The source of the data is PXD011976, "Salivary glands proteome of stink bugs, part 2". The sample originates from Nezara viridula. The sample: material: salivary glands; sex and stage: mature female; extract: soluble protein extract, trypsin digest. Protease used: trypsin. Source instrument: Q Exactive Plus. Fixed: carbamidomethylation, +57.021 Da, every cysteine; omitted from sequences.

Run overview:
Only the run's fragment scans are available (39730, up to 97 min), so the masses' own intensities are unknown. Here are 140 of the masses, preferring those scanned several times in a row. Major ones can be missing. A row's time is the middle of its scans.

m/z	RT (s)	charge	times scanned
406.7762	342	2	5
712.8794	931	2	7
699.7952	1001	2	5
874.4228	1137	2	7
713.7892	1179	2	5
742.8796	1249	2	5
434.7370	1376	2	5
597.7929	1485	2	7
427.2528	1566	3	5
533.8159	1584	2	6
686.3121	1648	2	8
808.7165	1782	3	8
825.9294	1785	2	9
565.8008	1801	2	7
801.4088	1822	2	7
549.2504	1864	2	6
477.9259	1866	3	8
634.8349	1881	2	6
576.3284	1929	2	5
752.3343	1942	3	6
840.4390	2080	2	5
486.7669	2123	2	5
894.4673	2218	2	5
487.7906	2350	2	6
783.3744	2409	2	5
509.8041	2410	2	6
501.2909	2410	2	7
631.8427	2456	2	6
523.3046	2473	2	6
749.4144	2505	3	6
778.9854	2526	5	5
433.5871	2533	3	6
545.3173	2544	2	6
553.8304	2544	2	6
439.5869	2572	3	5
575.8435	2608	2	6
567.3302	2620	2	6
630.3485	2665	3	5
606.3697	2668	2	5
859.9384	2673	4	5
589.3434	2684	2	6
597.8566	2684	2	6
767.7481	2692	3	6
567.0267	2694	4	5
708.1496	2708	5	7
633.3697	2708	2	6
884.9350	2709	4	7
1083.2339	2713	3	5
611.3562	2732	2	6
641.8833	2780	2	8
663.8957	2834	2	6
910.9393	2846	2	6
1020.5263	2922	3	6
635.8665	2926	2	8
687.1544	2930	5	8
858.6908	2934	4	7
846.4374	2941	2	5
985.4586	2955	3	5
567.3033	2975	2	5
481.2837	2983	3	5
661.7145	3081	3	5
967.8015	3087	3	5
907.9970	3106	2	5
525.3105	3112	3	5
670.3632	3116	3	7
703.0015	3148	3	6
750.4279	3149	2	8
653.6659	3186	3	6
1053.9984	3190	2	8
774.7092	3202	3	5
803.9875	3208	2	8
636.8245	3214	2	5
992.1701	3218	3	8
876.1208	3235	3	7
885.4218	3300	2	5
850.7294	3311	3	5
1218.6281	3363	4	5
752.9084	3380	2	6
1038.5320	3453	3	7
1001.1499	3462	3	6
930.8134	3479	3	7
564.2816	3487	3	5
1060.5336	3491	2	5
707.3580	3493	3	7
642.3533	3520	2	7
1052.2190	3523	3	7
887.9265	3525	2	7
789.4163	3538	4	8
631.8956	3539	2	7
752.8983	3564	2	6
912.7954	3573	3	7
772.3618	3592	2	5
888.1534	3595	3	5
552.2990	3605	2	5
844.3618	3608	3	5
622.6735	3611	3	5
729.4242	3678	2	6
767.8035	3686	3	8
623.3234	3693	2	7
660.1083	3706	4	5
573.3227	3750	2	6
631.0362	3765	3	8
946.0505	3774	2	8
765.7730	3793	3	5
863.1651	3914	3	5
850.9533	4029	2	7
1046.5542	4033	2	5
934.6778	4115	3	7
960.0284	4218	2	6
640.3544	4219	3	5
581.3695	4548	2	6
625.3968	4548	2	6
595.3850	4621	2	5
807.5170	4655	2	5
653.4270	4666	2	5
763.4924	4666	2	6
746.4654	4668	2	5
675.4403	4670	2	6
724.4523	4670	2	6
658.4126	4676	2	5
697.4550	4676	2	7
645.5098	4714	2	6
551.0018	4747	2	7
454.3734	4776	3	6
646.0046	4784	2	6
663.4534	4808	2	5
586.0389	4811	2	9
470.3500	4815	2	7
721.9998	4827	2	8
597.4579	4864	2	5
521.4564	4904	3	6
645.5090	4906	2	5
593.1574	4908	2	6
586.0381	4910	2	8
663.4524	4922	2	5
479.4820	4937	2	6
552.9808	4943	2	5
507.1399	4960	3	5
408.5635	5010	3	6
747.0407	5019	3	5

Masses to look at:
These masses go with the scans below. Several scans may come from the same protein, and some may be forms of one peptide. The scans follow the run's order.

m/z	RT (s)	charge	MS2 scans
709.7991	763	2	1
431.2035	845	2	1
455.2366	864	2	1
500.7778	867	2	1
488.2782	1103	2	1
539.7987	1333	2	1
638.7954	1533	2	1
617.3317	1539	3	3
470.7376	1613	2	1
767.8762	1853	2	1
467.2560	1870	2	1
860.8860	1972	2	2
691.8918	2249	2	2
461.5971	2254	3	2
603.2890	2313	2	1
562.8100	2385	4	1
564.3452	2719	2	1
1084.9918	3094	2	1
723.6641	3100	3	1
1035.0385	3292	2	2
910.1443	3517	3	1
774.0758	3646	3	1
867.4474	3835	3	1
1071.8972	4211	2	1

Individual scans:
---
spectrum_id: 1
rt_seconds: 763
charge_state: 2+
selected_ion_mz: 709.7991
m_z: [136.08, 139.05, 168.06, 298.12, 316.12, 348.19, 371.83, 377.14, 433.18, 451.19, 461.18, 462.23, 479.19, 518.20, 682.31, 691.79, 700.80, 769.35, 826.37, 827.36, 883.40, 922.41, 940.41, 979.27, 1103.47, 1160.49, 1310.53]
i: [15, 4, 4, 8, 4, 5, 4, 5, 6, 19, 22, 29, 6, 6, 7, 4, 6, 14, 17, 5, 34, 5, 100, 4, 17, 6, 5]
Peptide: unknown

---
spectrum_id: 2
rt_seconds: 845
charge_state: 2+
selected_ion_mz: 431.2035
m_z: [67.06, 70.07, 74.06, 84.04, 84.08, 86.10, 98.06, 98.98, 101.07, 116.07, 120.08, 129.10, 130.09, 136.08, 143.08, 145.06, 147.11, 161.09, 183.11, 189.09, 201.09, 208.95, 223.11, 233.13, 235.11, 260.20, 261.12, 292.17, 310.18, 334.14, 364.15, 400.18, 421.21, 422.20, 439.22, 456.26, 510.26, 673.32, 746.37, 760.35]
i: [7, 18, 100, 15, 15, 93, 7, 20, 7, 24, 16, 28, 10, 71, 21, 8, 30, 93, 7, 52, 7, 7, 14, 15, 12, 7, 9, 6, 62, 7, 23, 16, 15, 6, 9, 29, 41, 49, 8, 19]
Peptide: TSYAEYK (prob. 0.99)
Fragment ions:
74.06	a1
84.04	E-H2O immonium
84.08	K-NH3 immonium
129.10	y1-H2O
130.09	y1-NH3
136.08	Y immonium
147.11	y1
161.09	a2
189.09	b2
201.09	internal-AE
235.11	internal-YA
292.17	y2-H2O
310.18	y2
334.14	b3-H2O
364.15	internal-YAE
421.21	y3-H2O
439.22	y3
510.26	y4
673.32	y5
760.35	y6

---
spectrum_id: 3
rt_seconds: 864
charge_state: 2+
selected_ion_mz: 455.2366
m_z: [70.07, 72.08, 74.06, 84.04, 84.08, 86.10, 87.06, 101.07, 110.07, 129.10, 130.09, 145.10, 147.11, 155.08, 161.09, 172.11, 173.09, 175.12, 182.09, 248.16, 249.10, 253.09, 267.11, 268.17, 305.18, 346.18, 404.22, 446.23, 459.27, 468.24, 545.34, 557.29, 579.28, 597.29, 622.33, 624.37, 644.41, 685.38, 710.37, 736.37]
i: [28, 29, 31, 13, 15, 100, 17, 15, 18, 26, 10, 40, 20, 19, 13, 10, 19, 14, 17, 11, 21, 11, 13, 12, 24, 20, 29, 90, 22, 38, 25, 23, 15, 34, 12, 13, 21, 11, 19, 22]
Peptide: QAIEYGTK (prob. 0.99)
Fragment ions:
74.06	T immonium
84.04	E-H2O immonium
84.08	K-NH3 immonium
86.10	L/I immonium
101.07	a1
129.10	y1-H2O
130.09	y1-NH3
147.11	y1
172.11	a2
182.09	b2-H2O
248.16	y2
305.18	y3
446.23	precursor-H2O(2+)
468.24	y4
579.28	y5-H2O
597.29	y5
710.37	y6

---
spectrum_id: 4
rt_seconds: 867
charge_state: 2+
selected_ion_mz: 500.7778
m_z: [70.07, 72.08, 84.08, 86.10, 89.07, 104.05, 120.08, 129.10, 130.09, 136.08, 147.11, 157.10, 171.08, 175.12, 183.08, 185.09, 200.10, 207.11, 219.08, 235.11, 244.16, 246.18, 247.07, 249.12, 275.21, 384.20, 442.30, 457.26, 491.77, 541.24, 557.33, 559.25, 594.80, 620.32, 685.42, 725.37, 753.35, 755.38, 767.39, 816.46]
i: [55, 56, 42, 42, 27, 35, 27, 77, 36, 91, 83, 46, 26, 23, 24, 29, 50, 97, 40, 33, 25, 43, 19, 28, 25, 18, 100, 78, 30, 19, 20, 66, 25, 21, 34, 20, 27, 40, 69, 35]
Peptide: SPMKDPVVK (prob. 0.99)
Fragment ions:
70.07	P immonium
72.08	V immonium
84.08	K-NH3 immonium
104.05	M immonium
129.10	y1-H2O
130.09	y1-NH3
147.11	y1
157.10	a2
185.09	b2
246.18	y2
442.30	y4
457.26	y8(2+)
491.77	precursor-H2O(2+)
541.24	b5-H2O
557.33	y5
559.25	b5
685.42	y6
755.38	b7
816.46	y7

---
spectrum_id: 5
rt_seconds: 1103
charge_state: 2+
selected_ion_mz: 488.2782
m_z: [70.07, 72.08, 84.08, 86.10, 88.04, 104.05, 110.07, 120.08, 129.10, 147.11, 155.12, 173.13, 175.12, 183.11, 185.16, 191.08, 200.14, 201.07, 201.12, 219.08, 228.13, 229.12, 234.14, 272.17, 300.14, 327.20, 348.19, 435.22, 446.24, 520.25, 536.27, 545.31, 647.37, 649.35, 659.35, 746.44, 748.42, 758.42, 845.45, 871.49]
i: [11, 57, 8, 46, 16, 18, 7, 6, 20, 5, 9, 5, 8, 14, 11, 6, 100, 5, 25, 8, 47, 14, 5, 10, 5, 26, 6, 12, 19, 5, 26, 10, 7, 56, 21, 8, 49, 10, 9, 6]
Peptide: NLVLTSNSK (prob. 0.99)
Fragment ions:
72.08	V immonium
84.08	K-NH3 immonium
86.10	L/I immonium
129.10	y1-H2O
147.11	y1
200.14	a2
228.13	b2
234.14	y2
327.20	b3
348.19	y3
435.22	y4
536.27	y5
649.35	y6
748.42	y7

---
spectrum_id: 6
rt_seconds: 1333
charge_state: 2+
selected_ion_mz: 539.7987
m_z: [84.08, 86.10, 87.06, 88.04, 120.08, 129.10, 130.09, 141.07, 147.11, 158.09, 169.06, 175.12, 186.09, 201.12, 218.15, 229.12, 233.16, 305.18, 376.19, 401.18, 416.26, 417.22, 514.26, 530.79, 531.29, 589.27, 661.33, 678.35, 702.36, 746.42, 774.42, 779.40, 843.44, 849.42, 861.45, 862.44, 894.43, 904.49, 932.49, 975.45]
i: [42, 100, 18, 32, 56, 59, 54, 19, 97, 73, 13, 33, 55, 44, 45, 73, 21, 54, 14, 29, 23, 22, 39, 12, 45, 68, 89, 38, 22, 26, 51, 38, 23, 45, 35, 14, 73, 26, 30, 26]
Peptide: REDIFISAK (prob. 0.99)
Fragment ions:
84.08	K-NH3 immonium
86.10	L/I immonium
88.04	D immonium
120.08	F immonium
129.10	y1-H2O
130.09	y1-NH3
147.11	y1
201.12	y2-NH3
218.15	y2
305.18	y3
401.18	b3
514.26	b4
530.79	precursor-H2O(2+)
531.29	precursor-NH3(2+)
661.33	b5
746.42	a6
774.42	b6
843.44	b7-H2O
861.45	b7
904.49	a8
932.49	b8
Probably mixed in: VEFIGDQNR (2+), giving y1 175.12, b2 229.12, b3 376.19, y3 417.22, y5 589.27, y6 702.36, y7 849.42

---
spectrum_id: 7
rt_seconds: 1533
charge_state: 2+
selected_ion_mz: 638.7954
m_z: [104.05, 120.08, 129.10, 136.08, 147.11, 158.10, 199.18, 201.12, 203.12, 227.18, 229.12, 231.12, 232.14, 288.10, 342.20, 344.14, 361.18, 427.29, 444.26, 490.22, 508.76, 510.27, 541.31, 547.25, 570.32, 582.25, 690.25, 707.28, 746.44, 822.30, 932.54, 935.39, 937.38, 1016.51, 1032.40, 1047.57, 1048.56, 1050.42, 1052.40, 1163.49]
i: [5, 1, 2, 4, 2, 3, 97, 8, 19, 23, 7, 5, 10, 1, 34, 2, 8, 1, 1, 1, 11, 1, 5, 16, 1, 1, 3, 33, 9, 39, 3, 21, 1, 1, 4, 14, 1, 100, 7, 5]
Peptide: LIDLDCGEEGR (prob. 0.99)
Fragment ions:
199.18	a2
201.12	internal-ID-CO
227.18	b2
229.12	internal-ID
232.14	y2
342.20	b3
344.14	internal-DLD
361.18	y3
490.22	y4
547.25	y5
570.32	b5
582.25	y10(2+)
690.25	y6-NH3
707.28	y6
822.30	y7
935.39	y8
1032.40	y9-H2O
1050.42	y9
1163.49	y10

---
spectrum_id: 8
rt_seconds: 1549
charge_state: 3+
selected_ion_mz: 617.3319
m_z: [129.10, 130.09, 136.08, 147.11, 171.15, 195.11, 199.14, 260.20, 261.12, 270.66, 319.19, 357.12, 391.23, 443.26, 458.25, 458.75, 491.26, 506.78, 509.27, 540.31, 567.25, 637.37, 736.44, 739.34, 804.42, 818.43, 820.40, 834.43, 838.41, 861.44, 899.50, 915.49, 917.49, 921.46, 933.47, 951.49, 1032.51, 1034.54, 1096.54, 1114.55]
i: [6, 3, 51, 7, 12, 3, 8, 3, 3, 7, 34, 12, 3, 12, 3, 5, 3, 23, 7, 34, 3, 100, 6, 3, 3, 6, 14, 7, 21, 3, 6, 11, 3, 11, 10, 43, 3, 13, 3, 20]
Peptide: EATGAHATVIYVPPPGAAK (prob. 0.99)
Fragment ions:
129.10	y1-H2O
130.09	y1-NH3
136.08	Y immonium
147.11	y1
195.11	internal-PP
270.66	y6(2+)
319.19	y7(2+)
391.23	internal-VPPP
443.26	y5
491.26	internal-PPPGAA
540.31	y6
567.25	b6
637.37	y7
736.44	y8
739.34	b8
820.40	b9-H2O
838.41	b9
899.50	y9
933.47	b10-H2O
951.49	b10
1096.54	b11-H2O
1114.55	b11

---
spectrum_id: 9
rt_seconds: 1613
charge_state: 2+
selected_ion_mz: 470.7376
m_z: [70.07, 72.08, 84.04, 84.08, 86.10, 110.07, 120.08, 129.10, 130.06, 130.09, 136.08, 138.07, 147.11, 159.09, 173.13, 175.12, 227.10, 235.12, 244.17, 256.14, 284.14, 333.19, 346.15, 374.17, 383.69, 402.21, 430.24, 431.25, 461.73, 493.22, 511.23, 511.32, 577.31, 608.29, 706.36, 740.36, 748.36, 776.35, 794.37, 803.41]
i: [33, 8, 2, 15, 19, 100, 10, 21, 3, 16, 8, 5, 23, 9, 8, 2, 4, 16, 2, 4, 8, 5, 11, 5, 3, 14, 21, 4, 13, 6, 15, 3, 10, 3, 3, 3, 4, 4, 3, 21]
Peptide: HPEFPWK (prob. 0.99)
Fragment ions:
70.07	P immonium
84.04	E-H2O immonium
84.08	K-NH3 immonium
110.07	H immonium
120.08	F immonium
129.10	y1-H2O
130.09	y1-NH3
147.11	y1
159.09	W immonium
227.10	internal-PE
235.12	b2
256.14	internal-PW-CO
284.14	internal-PW
333.19	y2
346.15	b3-H2O
374.17	internal-PEF
402.21	y6(2+)
430.24	y3
461.73	precursor-H2O(2+)
493.22	b4-H2O
511.23	b4
577.31	y4
608.29	b5
706.36	y5
776.35	b6-H2O
794.37	b6
803.41	y6

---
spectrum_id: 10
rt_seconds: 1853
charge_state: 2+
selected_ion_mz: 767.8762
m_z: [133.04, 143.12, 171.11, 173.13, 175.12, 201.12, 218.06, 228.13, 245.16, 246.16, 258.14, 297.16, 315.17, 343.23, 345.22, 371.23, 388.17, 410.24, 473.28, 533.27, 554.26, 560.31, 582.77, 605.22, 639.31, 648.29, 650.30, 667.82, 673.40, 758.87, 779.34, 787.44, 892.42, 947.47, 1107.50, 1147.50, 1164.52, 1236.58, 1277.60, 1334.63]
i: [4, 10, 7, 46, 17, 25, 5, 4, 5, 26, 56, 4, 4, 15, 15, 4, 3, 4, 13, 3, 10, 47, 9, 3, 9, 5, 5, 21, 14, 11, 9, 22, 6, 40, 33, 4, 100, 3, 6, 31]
Peptide: SIGLGCCNLSQVAR (prob. 0.99)
Fragment ions:
133.04	C(cam) immonium
143.12	internal-IG-CO
171.11	internal-IG
173.13	a2
175.12	y1
201.12	b2
218.06	internal-GC
228.13	internal-NL
246.16	y2
258.14	b3
297.16	internal-NLS-H2O
315.17	internal-NLS
343.23	a4
345.22	y3
371.23	b4
388.17	internal-CNL
410.24	b5-H2O
473.28	y4
554.26	y9(2+)
560.31	y5
582.77	y10(2+)
639.31	y11(2+)
667.82	y12(2+)
673.40	y6
758.87	precursor-H2O(2+)
787.44	y7
947.47	y8
1107.50	y9
1147.50	y10-NH3
1164.52	y10
1277.60	y11
1334.63	y12
Probably mixed in: ADLESQLMDTQER (2+), giving y4 533.27, y5 648.29, y6 779.34, y7 892.42

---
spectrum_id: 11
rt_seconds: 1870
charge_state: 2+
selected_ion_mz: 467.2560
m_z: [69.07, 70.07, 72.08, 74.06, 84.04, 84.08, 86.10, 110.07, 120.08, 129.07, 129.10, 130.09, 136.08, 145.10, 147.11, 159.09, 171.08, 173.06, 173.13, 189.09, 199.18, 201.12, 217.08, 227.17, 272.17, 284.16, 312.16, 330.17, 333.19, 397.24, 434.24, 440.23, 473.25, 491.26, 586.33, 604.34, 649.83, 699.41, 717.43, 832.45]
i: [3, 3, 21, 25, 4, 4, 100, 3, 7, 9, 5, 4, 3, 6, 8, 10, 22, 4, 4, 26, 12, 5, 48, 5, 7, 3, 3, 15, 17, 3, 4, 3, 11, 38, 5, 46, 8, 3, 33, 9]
Peptide: TDIIGTWK (prob. 0.99)
Fragment ions:
74.06	a1
84.08	K-NH3 immonium
86.10	L/I immonium
129.10	y1-H2O
130.09	y1-NH3
147.11	y1
159.09	W immonium
189.09	a2
199.18	internal-II-CO
217.08	b2
227.17	internal-II
312.16	b3-H2O
330.17	b3
333.19	y2
434.24	y3
473.25	y4-H2O
491.26	y4
586.33	y5-H2O
604.34	y5
699.41	y6-H2O
717.43	y6
832.45	y7

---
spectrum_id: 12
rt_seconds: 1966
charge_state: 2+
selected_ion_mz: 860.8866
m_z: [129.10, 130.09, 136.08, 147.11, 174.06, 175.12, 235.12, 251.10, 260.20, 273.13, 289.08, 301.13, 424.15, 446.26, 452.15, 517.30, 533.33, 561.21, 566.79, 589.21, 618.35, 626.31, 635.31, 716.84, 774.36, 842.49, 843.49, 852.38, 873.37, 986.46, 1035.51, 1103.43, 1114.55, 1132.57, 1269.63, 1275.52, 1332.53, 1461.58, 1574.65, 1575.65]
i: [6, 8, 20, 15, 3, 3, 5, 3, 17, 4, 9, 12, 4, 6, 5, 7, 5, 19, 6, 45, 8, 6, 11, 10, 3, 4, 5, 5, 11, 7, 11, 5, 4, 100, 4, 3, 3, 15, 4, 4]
Peptide: [+42.0106]-MDYHPGSCITAGEIK (prob. 0.99)
Fragment ions:
129.10	y1-H2O
130.09	y1-NH3
136.08	Y immonium
147.11	y1
174.06	b1
235.12	internal-HP
260.20	y2
273.13	internal-YH-CO
289.08	b2
301.13	internal-YH
424.15	a3
446.26	y4
452.15	b3
517.30	y5
561.21	a4
566.79	y11(2+)
589.21	b4
618.35	y6
626.31	y12-H2O(2+)
635.31	y12(2+)
716.84	y13(2+)
774.36	y14(2+)
1035.51	y10
1103.43	b9
1114.55	y11-H2O
1132.57	y11
1269.63	y12
1275.52	b11
1332.53	b12
1461.58	b13
1574.65	b14
1575.65	b14+i

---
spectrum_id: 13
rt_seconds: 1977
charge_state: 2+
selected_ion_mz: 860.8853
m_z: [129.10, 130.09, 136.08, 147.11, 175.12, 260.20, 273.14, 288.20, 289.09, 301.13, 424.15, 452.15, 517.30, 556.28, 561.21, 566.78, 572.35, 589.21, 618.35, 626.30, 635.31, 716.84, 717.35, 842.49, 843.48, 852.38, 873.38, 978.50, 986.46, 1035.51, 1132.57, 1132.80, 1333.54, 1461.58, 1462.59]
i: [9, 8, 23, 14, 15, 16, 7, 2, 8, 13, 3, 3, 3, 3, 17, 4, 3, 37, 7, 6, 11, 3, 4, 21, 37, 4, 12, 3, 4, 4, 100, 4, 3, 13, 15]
The same precursor as scan 12 and at about the same time. Shared peaks include scan 12's y2, y5, y6, y10, y11, y11(2+), y12(2+) and y13(2+).
Peptide: [+42.0106]-MDYHPGSCITAGEIK (prob. 0.99)
Fragment ions:
129.10	y1-H2O
130.09	y1-NH3
136.08	Y immonium
147.11	y1
260.20	y2
273.14	internal-YH-CO
289.09	b2
301.13	internal-YH
424.15	a3
452.15	b3
517.30	y5
566.78	y11(2+)
589.21	b4
618.35	y6
626.30	y12-H2O(2+)
635.31	y12(2+)
716.84	y13(2+)
717.35	y13(2+)+i
852.38	precursor-NH3(2+)
978.50	y9
1035.51	y10
1132.57	y11
1461.58	b13
1462.59	b13+i

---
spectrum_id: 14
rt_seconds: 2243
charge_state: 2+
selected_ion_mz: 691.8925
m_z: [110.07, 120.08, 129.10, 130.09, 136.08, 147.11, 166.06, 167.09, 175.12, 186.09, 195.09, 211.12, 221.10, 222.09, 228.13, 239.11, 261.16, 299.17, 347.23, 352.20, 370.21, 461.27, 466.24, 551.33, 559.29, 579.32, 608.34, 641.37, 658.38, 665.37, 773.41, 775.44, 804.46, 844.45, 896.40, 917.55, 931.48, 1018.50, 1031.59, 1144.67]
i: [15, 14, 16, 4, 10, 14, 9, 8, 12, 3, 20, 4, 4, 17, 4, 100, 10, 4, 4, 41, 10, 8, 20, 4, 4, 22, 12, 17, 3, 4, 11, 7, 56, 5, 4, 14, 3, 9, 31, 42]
Peptide: THLNLPVFNTVK (prob. 0.99)
Fragment ions:
110.07	H immonium
120.08	F immonium
129.10	y1-H2O
130.09	y1-NH3
147.11	y1
211.12	a2
221.10	b2-H2O
228.13	internal-LN
239.11	b2
347.23	y3
352.20	b3
461.27	y4
466.24	b4
551.33	a5
579.32	b5
608.34	y5
641.37	y11(2+)
775.44	b7
804.46	y7
917.55	y8
1031.59	y9
1144.67	y10

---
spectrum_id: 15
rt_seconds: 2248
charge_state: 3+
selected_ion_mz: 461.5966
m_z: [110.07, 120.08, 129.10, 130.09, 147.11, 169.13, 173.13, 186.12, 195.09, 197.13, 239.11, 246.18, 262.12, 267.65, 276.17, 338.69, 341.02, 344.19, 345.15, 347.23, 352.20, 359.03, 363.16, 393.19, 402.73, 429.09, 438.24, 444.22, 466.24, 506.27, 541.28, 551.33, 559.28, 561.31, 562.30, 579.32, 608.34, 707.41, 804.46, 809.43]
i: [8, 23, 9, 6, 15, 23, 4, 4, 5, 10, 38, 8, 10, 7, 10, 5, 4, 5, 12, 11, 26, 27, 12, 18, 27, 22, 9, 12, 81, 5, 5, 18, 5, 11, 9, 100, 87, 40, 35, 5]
Same neutral mass as scan 14, in a different charge state and at about the same time. Recurring here: that scan's b2, b3, b4, b5, y1, y3, y5 and y7.
Peptide: THLNLPVFNTVK (prob. 0.99)
Fragment ions:
110.07	H immonium
120.08	F immonium
129.10	y1-H2O
130.09	y1-NH3
147.11	y1
169.13	internal-PV-CO
197.13	internal-PV
239.11	b2
246.18	y2
262.12	internal-FN
338.69	b6(2+)
344.19	internal-PVF
345.15	internal-FNT-H2O
347.23	y3
352.20	b3
363.16	internal-FNT
402.73	y7(2+)
438.24	a4
466.24	b4
551.33	a5
559.28	internal-PVFNT
561.31	b5-H2O
579.32	b5
608.34	y5
707.41	y6
804.46	y7

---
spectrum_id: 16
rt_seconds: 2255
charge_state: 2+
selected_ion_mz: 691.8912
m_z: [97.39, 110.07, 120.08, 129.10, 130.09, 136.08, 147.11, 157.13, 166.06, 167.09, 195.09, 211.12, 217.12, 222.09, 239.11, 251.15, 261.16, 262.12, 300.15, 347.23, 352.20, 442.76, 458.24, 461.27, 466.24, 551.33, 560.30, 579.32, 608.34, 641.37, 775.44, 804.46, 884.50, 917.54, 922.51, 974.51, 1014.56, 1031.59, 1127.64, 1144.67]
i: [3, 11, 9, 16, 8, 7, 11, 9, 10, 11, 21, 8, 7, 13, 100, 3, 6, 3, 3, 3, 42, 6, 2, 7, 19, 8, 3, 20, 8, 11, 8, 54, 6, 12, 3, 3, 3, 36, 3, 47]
The same neutral mass as scan 15, at another charge and at about the same time. Shared peaks include that scan's b2, b3, b4, b5, y1, y3, y5 and y7.
Peptide: THLNLPVFNTVK (prob. 0.99)
Fragment ions:
110.07	H immonium
120.08	F immonium
129.10	y1-H2O
130.09	y1-NH3
147.11	y1
211.12	a2
239.11	b2
251.15	internal-HL
262.12	internal-FN
347.23	y3
352.20	b3
458.24	internal-PVFN
461.27	y4
466.24	b4
551.33	a5
560.30	b10-H2O(2+)
579.32	b5
608.34	y5
641.37	y11(2+)
775.44	b7
804.46	y7
917.54	y8
922.51	b8
1014.56	y9-NH3
1031.59	y9
1127.64	y10-NH3
1144.67	y10

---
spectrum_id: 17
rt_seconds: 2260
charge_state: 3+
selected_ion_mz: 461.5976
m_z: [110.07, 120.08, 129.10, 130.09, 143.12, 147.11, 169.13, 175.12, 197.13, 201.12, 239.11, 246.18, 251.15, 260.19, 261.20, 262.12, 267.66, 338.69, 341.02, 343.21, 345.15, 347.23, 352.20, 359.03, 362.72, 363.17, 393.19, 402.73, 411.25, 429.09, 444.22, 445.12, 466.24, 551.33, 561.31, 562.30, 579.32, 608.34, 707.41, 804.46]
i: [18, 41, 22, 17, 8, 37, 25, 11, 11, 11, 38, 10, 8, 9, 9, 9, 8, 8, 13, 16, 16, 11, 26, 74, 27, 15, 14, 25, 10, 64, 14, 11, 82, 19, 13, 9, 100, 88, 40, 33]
The same neutral mass as scan 14, in a different charge state and at about the same time. Recurring here: scan 14's b2, b3, b4, b5, y1, y3, y5 and y7.
Peptide: THLNLPVFNTVK (prob. 0.99)
Fragment ions:
110.07	H immonium
120.08	F immonium
129.10	y1-H2O
130.09	y1-NH3
147.11	y1
169.13	internal-PV-CO
197.13	internal-PV
201.12	internal-TV
239.11	b2
246.18	y2
251.15	internal-HL
262.12	internal-FN
338.69	b6(2+)
345.15	internal-FNT-H2O
347.23	y3
352.20	b3
363.17	internal-FNT
402.73	y7(2+)
466.24	b4
551.33	a5
561.31	b5-H2O
562.30	b5-NH3
579.32	b5
608.34	y5
707.41	y6
804.46	y7

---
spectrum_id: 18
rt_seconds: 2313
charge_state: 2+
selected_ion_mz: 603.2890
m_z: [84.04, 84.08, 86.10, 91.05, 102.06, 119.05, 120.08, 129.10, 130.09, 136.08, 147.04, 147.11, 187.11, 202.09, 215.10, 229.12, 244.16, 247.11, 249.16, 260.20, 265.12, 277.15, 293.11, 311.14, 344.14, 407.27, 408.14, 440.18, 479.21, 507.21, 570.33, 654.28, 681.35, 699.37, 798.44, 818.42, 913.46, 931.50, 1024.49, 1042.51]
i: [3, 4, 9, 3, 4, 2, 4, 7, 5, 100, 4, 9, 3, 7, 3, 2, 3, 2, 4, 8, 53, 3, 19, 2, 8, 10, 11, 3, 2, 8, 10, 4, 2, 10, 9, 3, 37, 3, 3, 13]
Peptide: YEDVEYFLK (prob. 0.99)
Fragment ions:
84.04	E-H2O immonium
84.08	K-NH3 immonium
86.10	L/I immonium
102.06	E immonium
120.08	F immonium
129.10	y1-H2O
130.09	y1-NH3
136.08	Y immonium
147.11	y1
187.11	internal-DV-CO
215.10	internal-DV
229.12	internal-VE
260.20	y2
265.12	a2
277.15	y4-NH3(2+)
293.11	b2
311.14	internal-YF
344.14	internal-EDV
407.27	y3
408.14	b3
440.18	internal-EYF
479.21	a4
507.21	b4
570.33	y4
681.35	y5-H2O
699.37	y5
798.44	y6
913.46	y7
1024.49	y8-H2O
1042.51	y8

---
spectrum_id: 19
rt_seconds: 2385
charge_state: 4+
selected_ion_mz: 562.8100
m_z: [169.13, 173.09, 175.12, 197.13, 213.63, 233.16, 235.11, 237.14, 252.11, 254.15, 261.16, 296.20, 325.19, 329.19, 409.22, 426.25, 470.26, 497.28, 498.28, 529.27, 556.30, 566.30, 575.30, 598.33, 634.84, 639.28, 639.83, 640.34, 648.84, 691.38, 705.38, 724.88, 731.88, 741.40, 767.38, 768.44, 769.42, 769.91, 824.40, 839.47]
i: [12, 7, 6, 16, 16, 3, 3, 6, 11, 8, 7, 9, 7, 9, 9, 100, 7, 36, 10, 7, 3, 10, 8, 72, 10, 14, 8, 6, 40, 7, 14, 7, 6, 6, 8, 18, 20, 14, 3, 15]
Peptide: HNTGTGAKPVVSFIAGITAPPGR (prob. 0.99)
Fragment ions:
169.13	internal-PV-CO
173.09	internal-TA
175.12	y1
197.13	internal-PV
213.63	y4(2+)
233.16	internal-FI-CO
235.11	internal-SF
252.11	b2
261.16	internal-FI
296.20	internal-PVV
329.19	y3
409.22	y4-NH3
426.25	y4
497.28	y5
566.30	b12-H2O(2+)
575.30	b12(2+)
598.33	y6
639.28	b7
639.83	b13-H2O(2+)
648.84	b13(2+)
705.38	b14(2+)
767.38	b8
768.44	y8
769.42	b16(2+)
839.47	y9

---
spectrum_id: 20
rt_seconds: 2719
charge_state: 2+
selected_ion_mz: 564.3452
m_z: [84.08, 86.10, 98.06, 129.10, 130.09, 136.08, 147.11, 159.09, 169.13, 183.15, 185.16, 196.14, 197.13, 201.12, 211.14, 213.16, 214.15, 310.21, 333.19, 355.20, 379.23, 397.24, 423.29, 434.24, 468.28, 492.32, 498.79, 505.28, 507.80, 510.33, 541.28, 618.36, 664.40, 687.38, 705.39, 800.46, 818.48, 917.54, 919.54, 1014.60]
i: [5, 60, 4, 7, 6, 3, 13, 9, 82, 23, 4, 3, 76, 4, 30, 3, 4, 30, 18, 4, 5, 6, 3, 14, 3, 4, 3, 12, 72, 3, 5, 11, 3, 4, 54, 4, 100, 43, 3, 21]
Peptide: IPVISIATWK (prob. 0.99)
Fragment ions:
84.08	K-NH3 immonium
86.10	L/I immonium
129.10	y1-H2O
130.09	y1-NH3
147.11	y1
159.09	W immonium
169.13	internal-PV-CO
183.15	a2
185.16	internal-VI-CO
197.13	internal-PV
201.12	internal-IS
211.14	b2
213.16	internal-VI
310.21	b3
333.19	y2
397.24	internal-PVIS
423.29	b4
434.24	y3
492.32	b5-H2O
498.79	y9-H2O(2+)
505.28	y4
507.80	y9(2+)
510.33	b5
618.36	y5
687.38	y6-H2O
705.39	y6
800.46	y7-H2O
818.48	y7
917.54	y8
1014.60	y9

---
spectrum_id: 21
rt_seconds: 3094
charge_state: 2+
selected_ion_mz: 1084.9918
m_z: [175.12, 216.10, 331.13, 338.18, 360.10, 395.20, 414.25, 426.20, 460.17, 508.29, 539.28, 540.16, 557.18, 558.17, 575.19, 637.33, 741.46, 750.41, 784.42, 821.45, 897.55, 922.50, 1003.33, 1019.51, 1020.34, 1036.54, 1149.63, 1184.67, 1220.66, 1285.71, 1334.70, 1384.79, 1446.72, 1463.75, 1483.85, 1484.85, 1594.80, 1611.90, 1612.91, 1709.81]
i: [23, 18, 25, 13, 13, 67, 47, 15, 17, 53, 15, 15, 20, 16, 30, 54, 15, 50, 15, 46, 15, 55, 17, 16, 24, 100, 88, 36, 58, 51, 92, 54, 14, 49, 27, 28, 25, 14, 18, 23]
Peptide: TNDEDMENALNTALELGYR (prob. 0.99)
Fragment ions:
175.12	y1
216.10	b2
331.13	b3
338.18	y2
360.10	internal-DED
395.20	y3
460.17	b4
508.29	y4
557.18	b5-H2O
558.17	b5-NH3
575.19	b5
637.33	y5
750.41	y6
821.45	y7
922.50	y8
1003.33	b9-NH3
1019.51	y9-NH3
1036.54	y9
1149.63	y10
1220.66	y11
1334.70	y12
1446.72	y13-NH3
1463.75	y13
1594.80	y14
1709.81	y15
Probably mixed in: SLGADLQVVTGTEGVLTLPAAR (2+), giving y4 414.25, y7 741.46, b8 784.42, y9 897.55, y12 1184.67, y13 1285.71, y14 1384.79, y15 1483.85, y16 1611.90

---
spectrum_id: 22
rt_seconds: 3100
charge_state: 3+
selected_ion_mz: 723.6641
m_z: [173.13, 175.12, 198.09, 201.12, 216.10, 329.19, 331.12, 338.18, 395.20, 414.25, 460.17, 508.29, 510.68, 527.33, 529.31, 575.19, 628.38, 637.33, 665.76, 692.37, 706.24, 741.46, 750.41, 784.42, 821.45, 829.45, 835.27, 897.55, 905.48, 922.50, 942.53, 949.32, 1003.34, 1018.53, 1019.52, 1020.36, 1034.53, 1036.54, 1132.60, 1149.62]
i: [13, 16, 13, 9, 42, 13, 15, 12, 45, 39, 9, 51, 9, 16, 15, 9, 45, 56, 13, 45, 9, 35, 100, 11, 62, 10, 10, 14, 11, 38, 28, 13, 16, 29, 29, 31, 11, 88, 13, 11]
The same neutral mass as scan 21, at another charge and at about the same time. The peaks in common include that scan's y3, y4, y5, y6, y7, y8, y9 and y10.
Peptide: TNDEDMENALNTALELGYR (prob. 0.99)
Fragment ions:
175.12	y1
198.09	b2-H2O
216.10	b2
331.12	b3
338.18	y2
395.20	y3
460.17	b4
508.29	y4
575.19	b5
637.33	y5
706.24	b6
750.41	y6
821.45	y7
835.27	b7
905.48	y8-NH3
922.50	y8
949.32	b8
1003.34	b9-NH3
1018.53	y9-H2O
1019.52	y9-NH3
1020.36	b9
1036.54	y9
1132.60	y10-NH3
1149.62	y10
Probably mixed in: SLGADLQVVTGTEGVLTLPAAR (3+), giving b2 201.12, y4 414.25, y5 527.33, y6 628.38, y7 741.46, b8 784.42, y9 897.55

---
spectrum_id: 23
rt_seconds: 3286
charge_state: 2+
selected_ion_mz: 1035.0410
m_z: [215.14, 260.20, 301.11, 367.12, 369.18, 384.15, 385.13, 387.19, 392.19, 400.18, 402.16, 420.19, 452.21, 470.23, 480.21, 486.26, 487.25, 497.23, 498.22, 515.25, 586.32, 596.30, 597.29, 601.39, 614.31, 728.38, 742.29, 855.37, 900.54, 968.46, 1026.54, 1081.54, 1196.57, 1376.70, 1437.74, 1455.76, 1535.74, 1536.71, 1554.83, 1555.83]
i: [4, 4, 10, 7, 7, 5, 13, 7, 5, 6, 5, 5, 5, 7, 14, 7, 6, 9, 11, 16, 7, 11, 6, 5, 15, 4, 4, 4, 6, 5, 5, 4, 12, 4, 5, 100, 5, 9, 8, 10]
Peptide: QGDTLVPLDDDGEILLDLK (prob. 0.90)
Fragment ions:
215.14	internal-TL
260.20	y2
301.11	b3
384.15	b4-H2O
385.13	b4-NH3
387.19	internal-GDTL
402.16	b4
487.25	a5
497.23	b5-H2O
498.22	b5-NH3
515.25	b5
586.32	a6
596.30	b6-H2O
597.29	b6-NH3
601.39	y5
614.31	b6
728.38	y13(2+)
900.54	y8
1437.74	y13-H2O
1455.76	y13
1554.83	y14
1555.83	y14+i

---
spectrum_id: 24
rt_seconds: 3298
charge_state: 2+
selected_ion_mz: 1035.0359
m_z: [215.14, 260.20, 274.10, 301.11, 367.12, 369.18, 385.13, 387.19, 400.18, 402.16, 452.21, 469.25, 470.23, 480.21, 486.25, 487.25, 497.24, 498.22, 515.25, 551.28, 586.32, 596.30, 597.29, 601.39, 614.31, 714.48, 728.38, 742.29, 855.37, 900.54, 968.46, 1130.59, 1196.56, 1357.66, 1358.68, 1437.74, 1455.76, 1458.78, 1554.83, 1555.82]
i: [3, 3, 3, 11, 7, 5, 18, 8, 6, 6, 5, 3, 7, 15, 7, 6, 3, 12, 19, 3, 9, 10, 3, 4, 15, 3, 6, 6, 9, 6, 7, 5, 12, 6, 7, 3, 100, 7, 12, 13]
The same precursor as scan 23 and at about the same time. Recurring here: scan 23's b5, b6, y2, y5, y8, y13, y13(2+) and y14.
Peptide: QGDTLVPLDDDGEILLDLK (prob. 0.99)
Fragment ions:
215.14	internal-TL
260.20	y2
274.10	internal-GDT
301.11	b3
385.13	b4-NH3
387.19	internal-GDTL
402.16	b4
487.25	a5
497.24	b5-H2O
498.22	b5-NH3
515.25	b5
586.32	a6
596.30	b6-H2O
597.29	b6-NH3
601.39	y5
614.31	b6
714.48	y6
728.38	y13(2+)
900.54	y8
1130.59	y10
1437.74	y13-H2O
1455.76	y13
1554.83	y14

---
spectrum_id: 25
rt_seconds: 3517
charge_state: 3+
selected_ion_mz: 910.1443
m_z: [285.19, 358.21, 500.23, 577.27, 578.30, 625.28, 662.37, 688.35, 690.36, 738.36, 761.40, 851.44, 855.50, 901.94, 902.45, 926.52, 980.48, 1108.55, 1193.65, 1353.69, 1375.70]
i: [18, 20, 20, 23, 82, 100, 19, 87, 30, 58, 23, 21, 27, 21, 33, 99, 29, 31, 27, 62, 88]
Peptide: KN[+0.9840]GIAVTAVAPLGCPGLQEILGGFCGK (prob. 0.80)
Fragment ions:
625.28	y6
688.35	y13(2+)
738.36	y7
851.44	y8
855.50	b9
901.94	y17(2+)
902.45	y17(2+)+i
926.52	b10
980.48	y9
1108.55	y10
1353.69	b14
1375.70	y13

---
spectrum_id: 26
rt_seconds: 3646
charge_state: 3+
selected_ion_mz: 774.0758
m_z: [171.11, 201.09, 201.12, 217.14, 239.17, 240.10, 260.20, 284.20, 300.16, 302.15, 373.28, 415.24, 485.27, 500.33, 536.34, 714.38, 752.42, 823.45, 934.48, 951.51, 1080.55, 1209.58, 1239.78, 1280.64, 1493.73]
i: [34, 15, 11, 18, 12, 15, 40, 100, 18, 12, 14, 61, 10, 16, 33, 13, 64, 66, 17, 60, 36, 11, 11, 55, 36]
Peptide: GIIMIGEIGGVAEEQASEYLLK (prob. 0.99)
Fragment ions:
171.11	b2
201.09	internal-AE
260.20	y2
284.20	b3
300.16	internal-IGE
302.15	internal-MIG
373.28	y3
415.24	b4
536.34	y4
714.38	b7
752.42	y6
823.45	y7
934.48	y8-NH3
951.51	y8
1080.55	y9
1280.64	y11
1493.73	y14

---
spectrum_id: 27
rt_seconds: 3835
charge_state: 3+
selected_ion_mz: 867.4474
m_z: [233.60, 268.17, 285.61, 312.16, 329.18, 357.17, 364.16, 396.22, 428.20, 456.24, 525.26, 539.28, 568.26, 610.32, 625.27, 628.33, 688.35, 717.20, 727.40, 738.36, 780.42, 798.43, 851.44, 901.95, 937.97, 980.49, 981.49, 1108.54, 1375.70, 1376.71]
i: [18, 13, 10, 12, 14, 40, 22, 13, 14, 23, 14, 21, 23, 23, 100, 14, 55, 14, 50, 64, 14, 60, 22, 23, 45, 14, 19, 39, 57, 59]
Peptide: N[+0.9840]GIAVTAVAPLGCPGLQEILGGFCGK (prob. 0.95)
Fragment ions:
268.17	internal-VAP
329.18	a4
357.17	b4
364.16	y3
396.22	internal-PGLQ
428.20	internal-PLGC
456.24	b5
539.28	b6-H2O
568.26	y5
610.32	b7-H2O
625.27	y6
628.33	b7
688.35	y13(2+)
727.40	b8
738.36	y7
780.42	b9-H2O
798.43	b9
851.44	y8
901.95	y17(2+)
980.49	y9
1108.54	y10
1375.70	y13
1376.71	y13+i

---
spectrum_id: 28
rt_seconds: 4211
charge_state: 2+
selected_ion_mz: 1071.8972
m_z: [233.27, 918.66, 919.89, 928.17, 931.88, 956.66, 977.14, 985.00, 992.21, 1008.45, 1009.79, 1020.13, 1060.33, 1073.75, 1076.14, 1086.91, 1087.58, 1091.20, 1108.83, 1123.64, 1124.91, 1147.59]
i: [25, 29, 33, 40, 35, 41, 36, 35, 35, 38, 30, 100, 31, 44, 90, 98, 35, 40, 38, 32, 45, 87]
Peptide: no peptide assigned

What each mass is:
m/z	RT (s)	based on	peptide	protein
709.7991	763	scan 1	no label	-
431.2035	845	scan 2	TSYAEYK	NADP-dependent oxidoreductase domain-containing protein (A0A9P0EC15)
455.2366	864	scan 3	QAIEYGTK	Succinate--CoA ligase [ADP/GDP-forming] subunit alpha, mitochondrial (A0A9P0HFG9)
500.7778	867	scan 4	SPMKDPVVK	NADP-dependent oxidoreductase domain-containing protein (A0A9P0EC15)
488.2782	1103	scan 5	NLVLTSNSK	Succinate--CoA ligase [ADP/GDP-forming] subunit alpha, mitochondrial (A0A9P0HFG9)
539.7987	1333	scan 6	REDIFISAK	NADP-dependent oxidoreductase domain-containing protein (A0A9P0EC15)
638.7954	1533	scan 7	LIDLDCGEEGR	NADP-dependent oxidoreductase domain-containing protein (A0A9P0EC15)
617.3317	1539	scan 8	EATGAHATVIYVPPPGAAK	Succinate--CoA ligase [ADP/GDP-forming] subunit alpha, mitochondrial (A0A9P0HFG9)
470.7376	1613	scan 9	HPEFPWK	NADP-dependent oxidoreductase domain-containing protein (A0A9P0EC15)
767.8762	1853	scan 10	SIGLGCCNLSQVAR	NADP-dependent oxidoreductase domain-containing protein (A0A9P0EC15)
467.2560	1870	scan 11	TDIIGTWK	NADP-dependent oxidoreductase domain-containing protein (A0A9P0EC15)
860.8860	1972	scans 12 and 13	[+42.0106]-MDYHPGSCITAGEIK	NADP-dependent oxidoreductase domain-containing protein (A0A9P0EC15)
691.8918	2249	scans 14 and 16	THLNLPVFNTVK	Succinate--CoA ligase [ADP/GDP-forming] subunit alpha, mitochondrial (A0A9P0HFG9)
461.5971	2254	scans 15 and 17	THLNLPVFNTVK	Succinate--CoA ligase [ADP/GDP-forming] subunit alpha, mitochondrial (A0A9P0HFG9)
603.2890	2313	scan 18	YEDVEYFLK	NADP-dependent oxidoreductase domain-containing protein (A0A9P0EC15)
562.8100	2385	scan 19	HNTGTGAKPVVSFIAGITAPPGR	Succinate--CoA ligase [ADP/GDP-forming] subunit alpha, mitochondrial (A0A9P0HFG9)
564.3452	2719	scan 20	IPVISIATWK	NADP-dependent oxidoreductase domain-containing protein (A0A9P0EC15)
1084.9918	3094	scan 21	TNDEDMENALNTALELGYR	NADP-dependent oxidoreductase domain-containing protein (A0A9P0EC15)
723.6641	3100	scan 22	TNDEDMENALNTALELGYR	NADP-dependent oxidoreductase domain-containing protein (A0A9P0EC15)
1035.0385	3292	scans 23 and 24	QGDTLVPLDDDGEILLDLK	NADP-dependent oxidoreductase domain-containing protein (A0A9P0EC15)
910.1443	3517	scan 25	KN[+0.9840]GIAVTAVAPLGCPGLQEILGGFCGK (uncertain)	NADP-dependent oxidoreductase domain-containing protein (A0A9P0EC15), if the peptide is right
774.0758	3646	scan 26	GIIMIGEIGGVAEEQASEYLLK	Succinate--CoA ligase [ADP/GDP-forming] subunit alpha, mitochondrial (A0A9P0HFG9)
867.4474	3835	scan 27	N[+0.9840]GIAVTAVAPLGCPGLQEILGGFCGK	NADP-dependent oxidoreductase domain-containing protein (A0A9P0EC15)
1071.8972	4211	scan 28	no label	-

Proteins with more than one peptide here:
- Scans 2, 4, 6, 7, 9, 10, 11, 12, 13, 18, 20, 21, 22, 23, 24 and 27: 13 peptides of NADP-dependent oxidoreductase domain-containing protein (NEZAVI_LOCUS3192, A0A9P0EC15). These scans cover residues 1-44, 48-54, 71-79, 87-95, 120-146, 159-172, 204-229, 235-243, 297-307 and 324-330 of its 331 residues. Scan 25 may belong here too.
- Scans 3, 5, 8, 14, 15, 16, 17, 19 and 26: 6 peptides of Succinate--CoA ligase [ADP/GDP-forming] subunit alpha, mitochondrial (NEZAVI_LOCUS9860, A0A9P0HFG9). These scans cover residues 31-39, 56-63, 76-87, 91-109 and 233-277 of its 328 residues.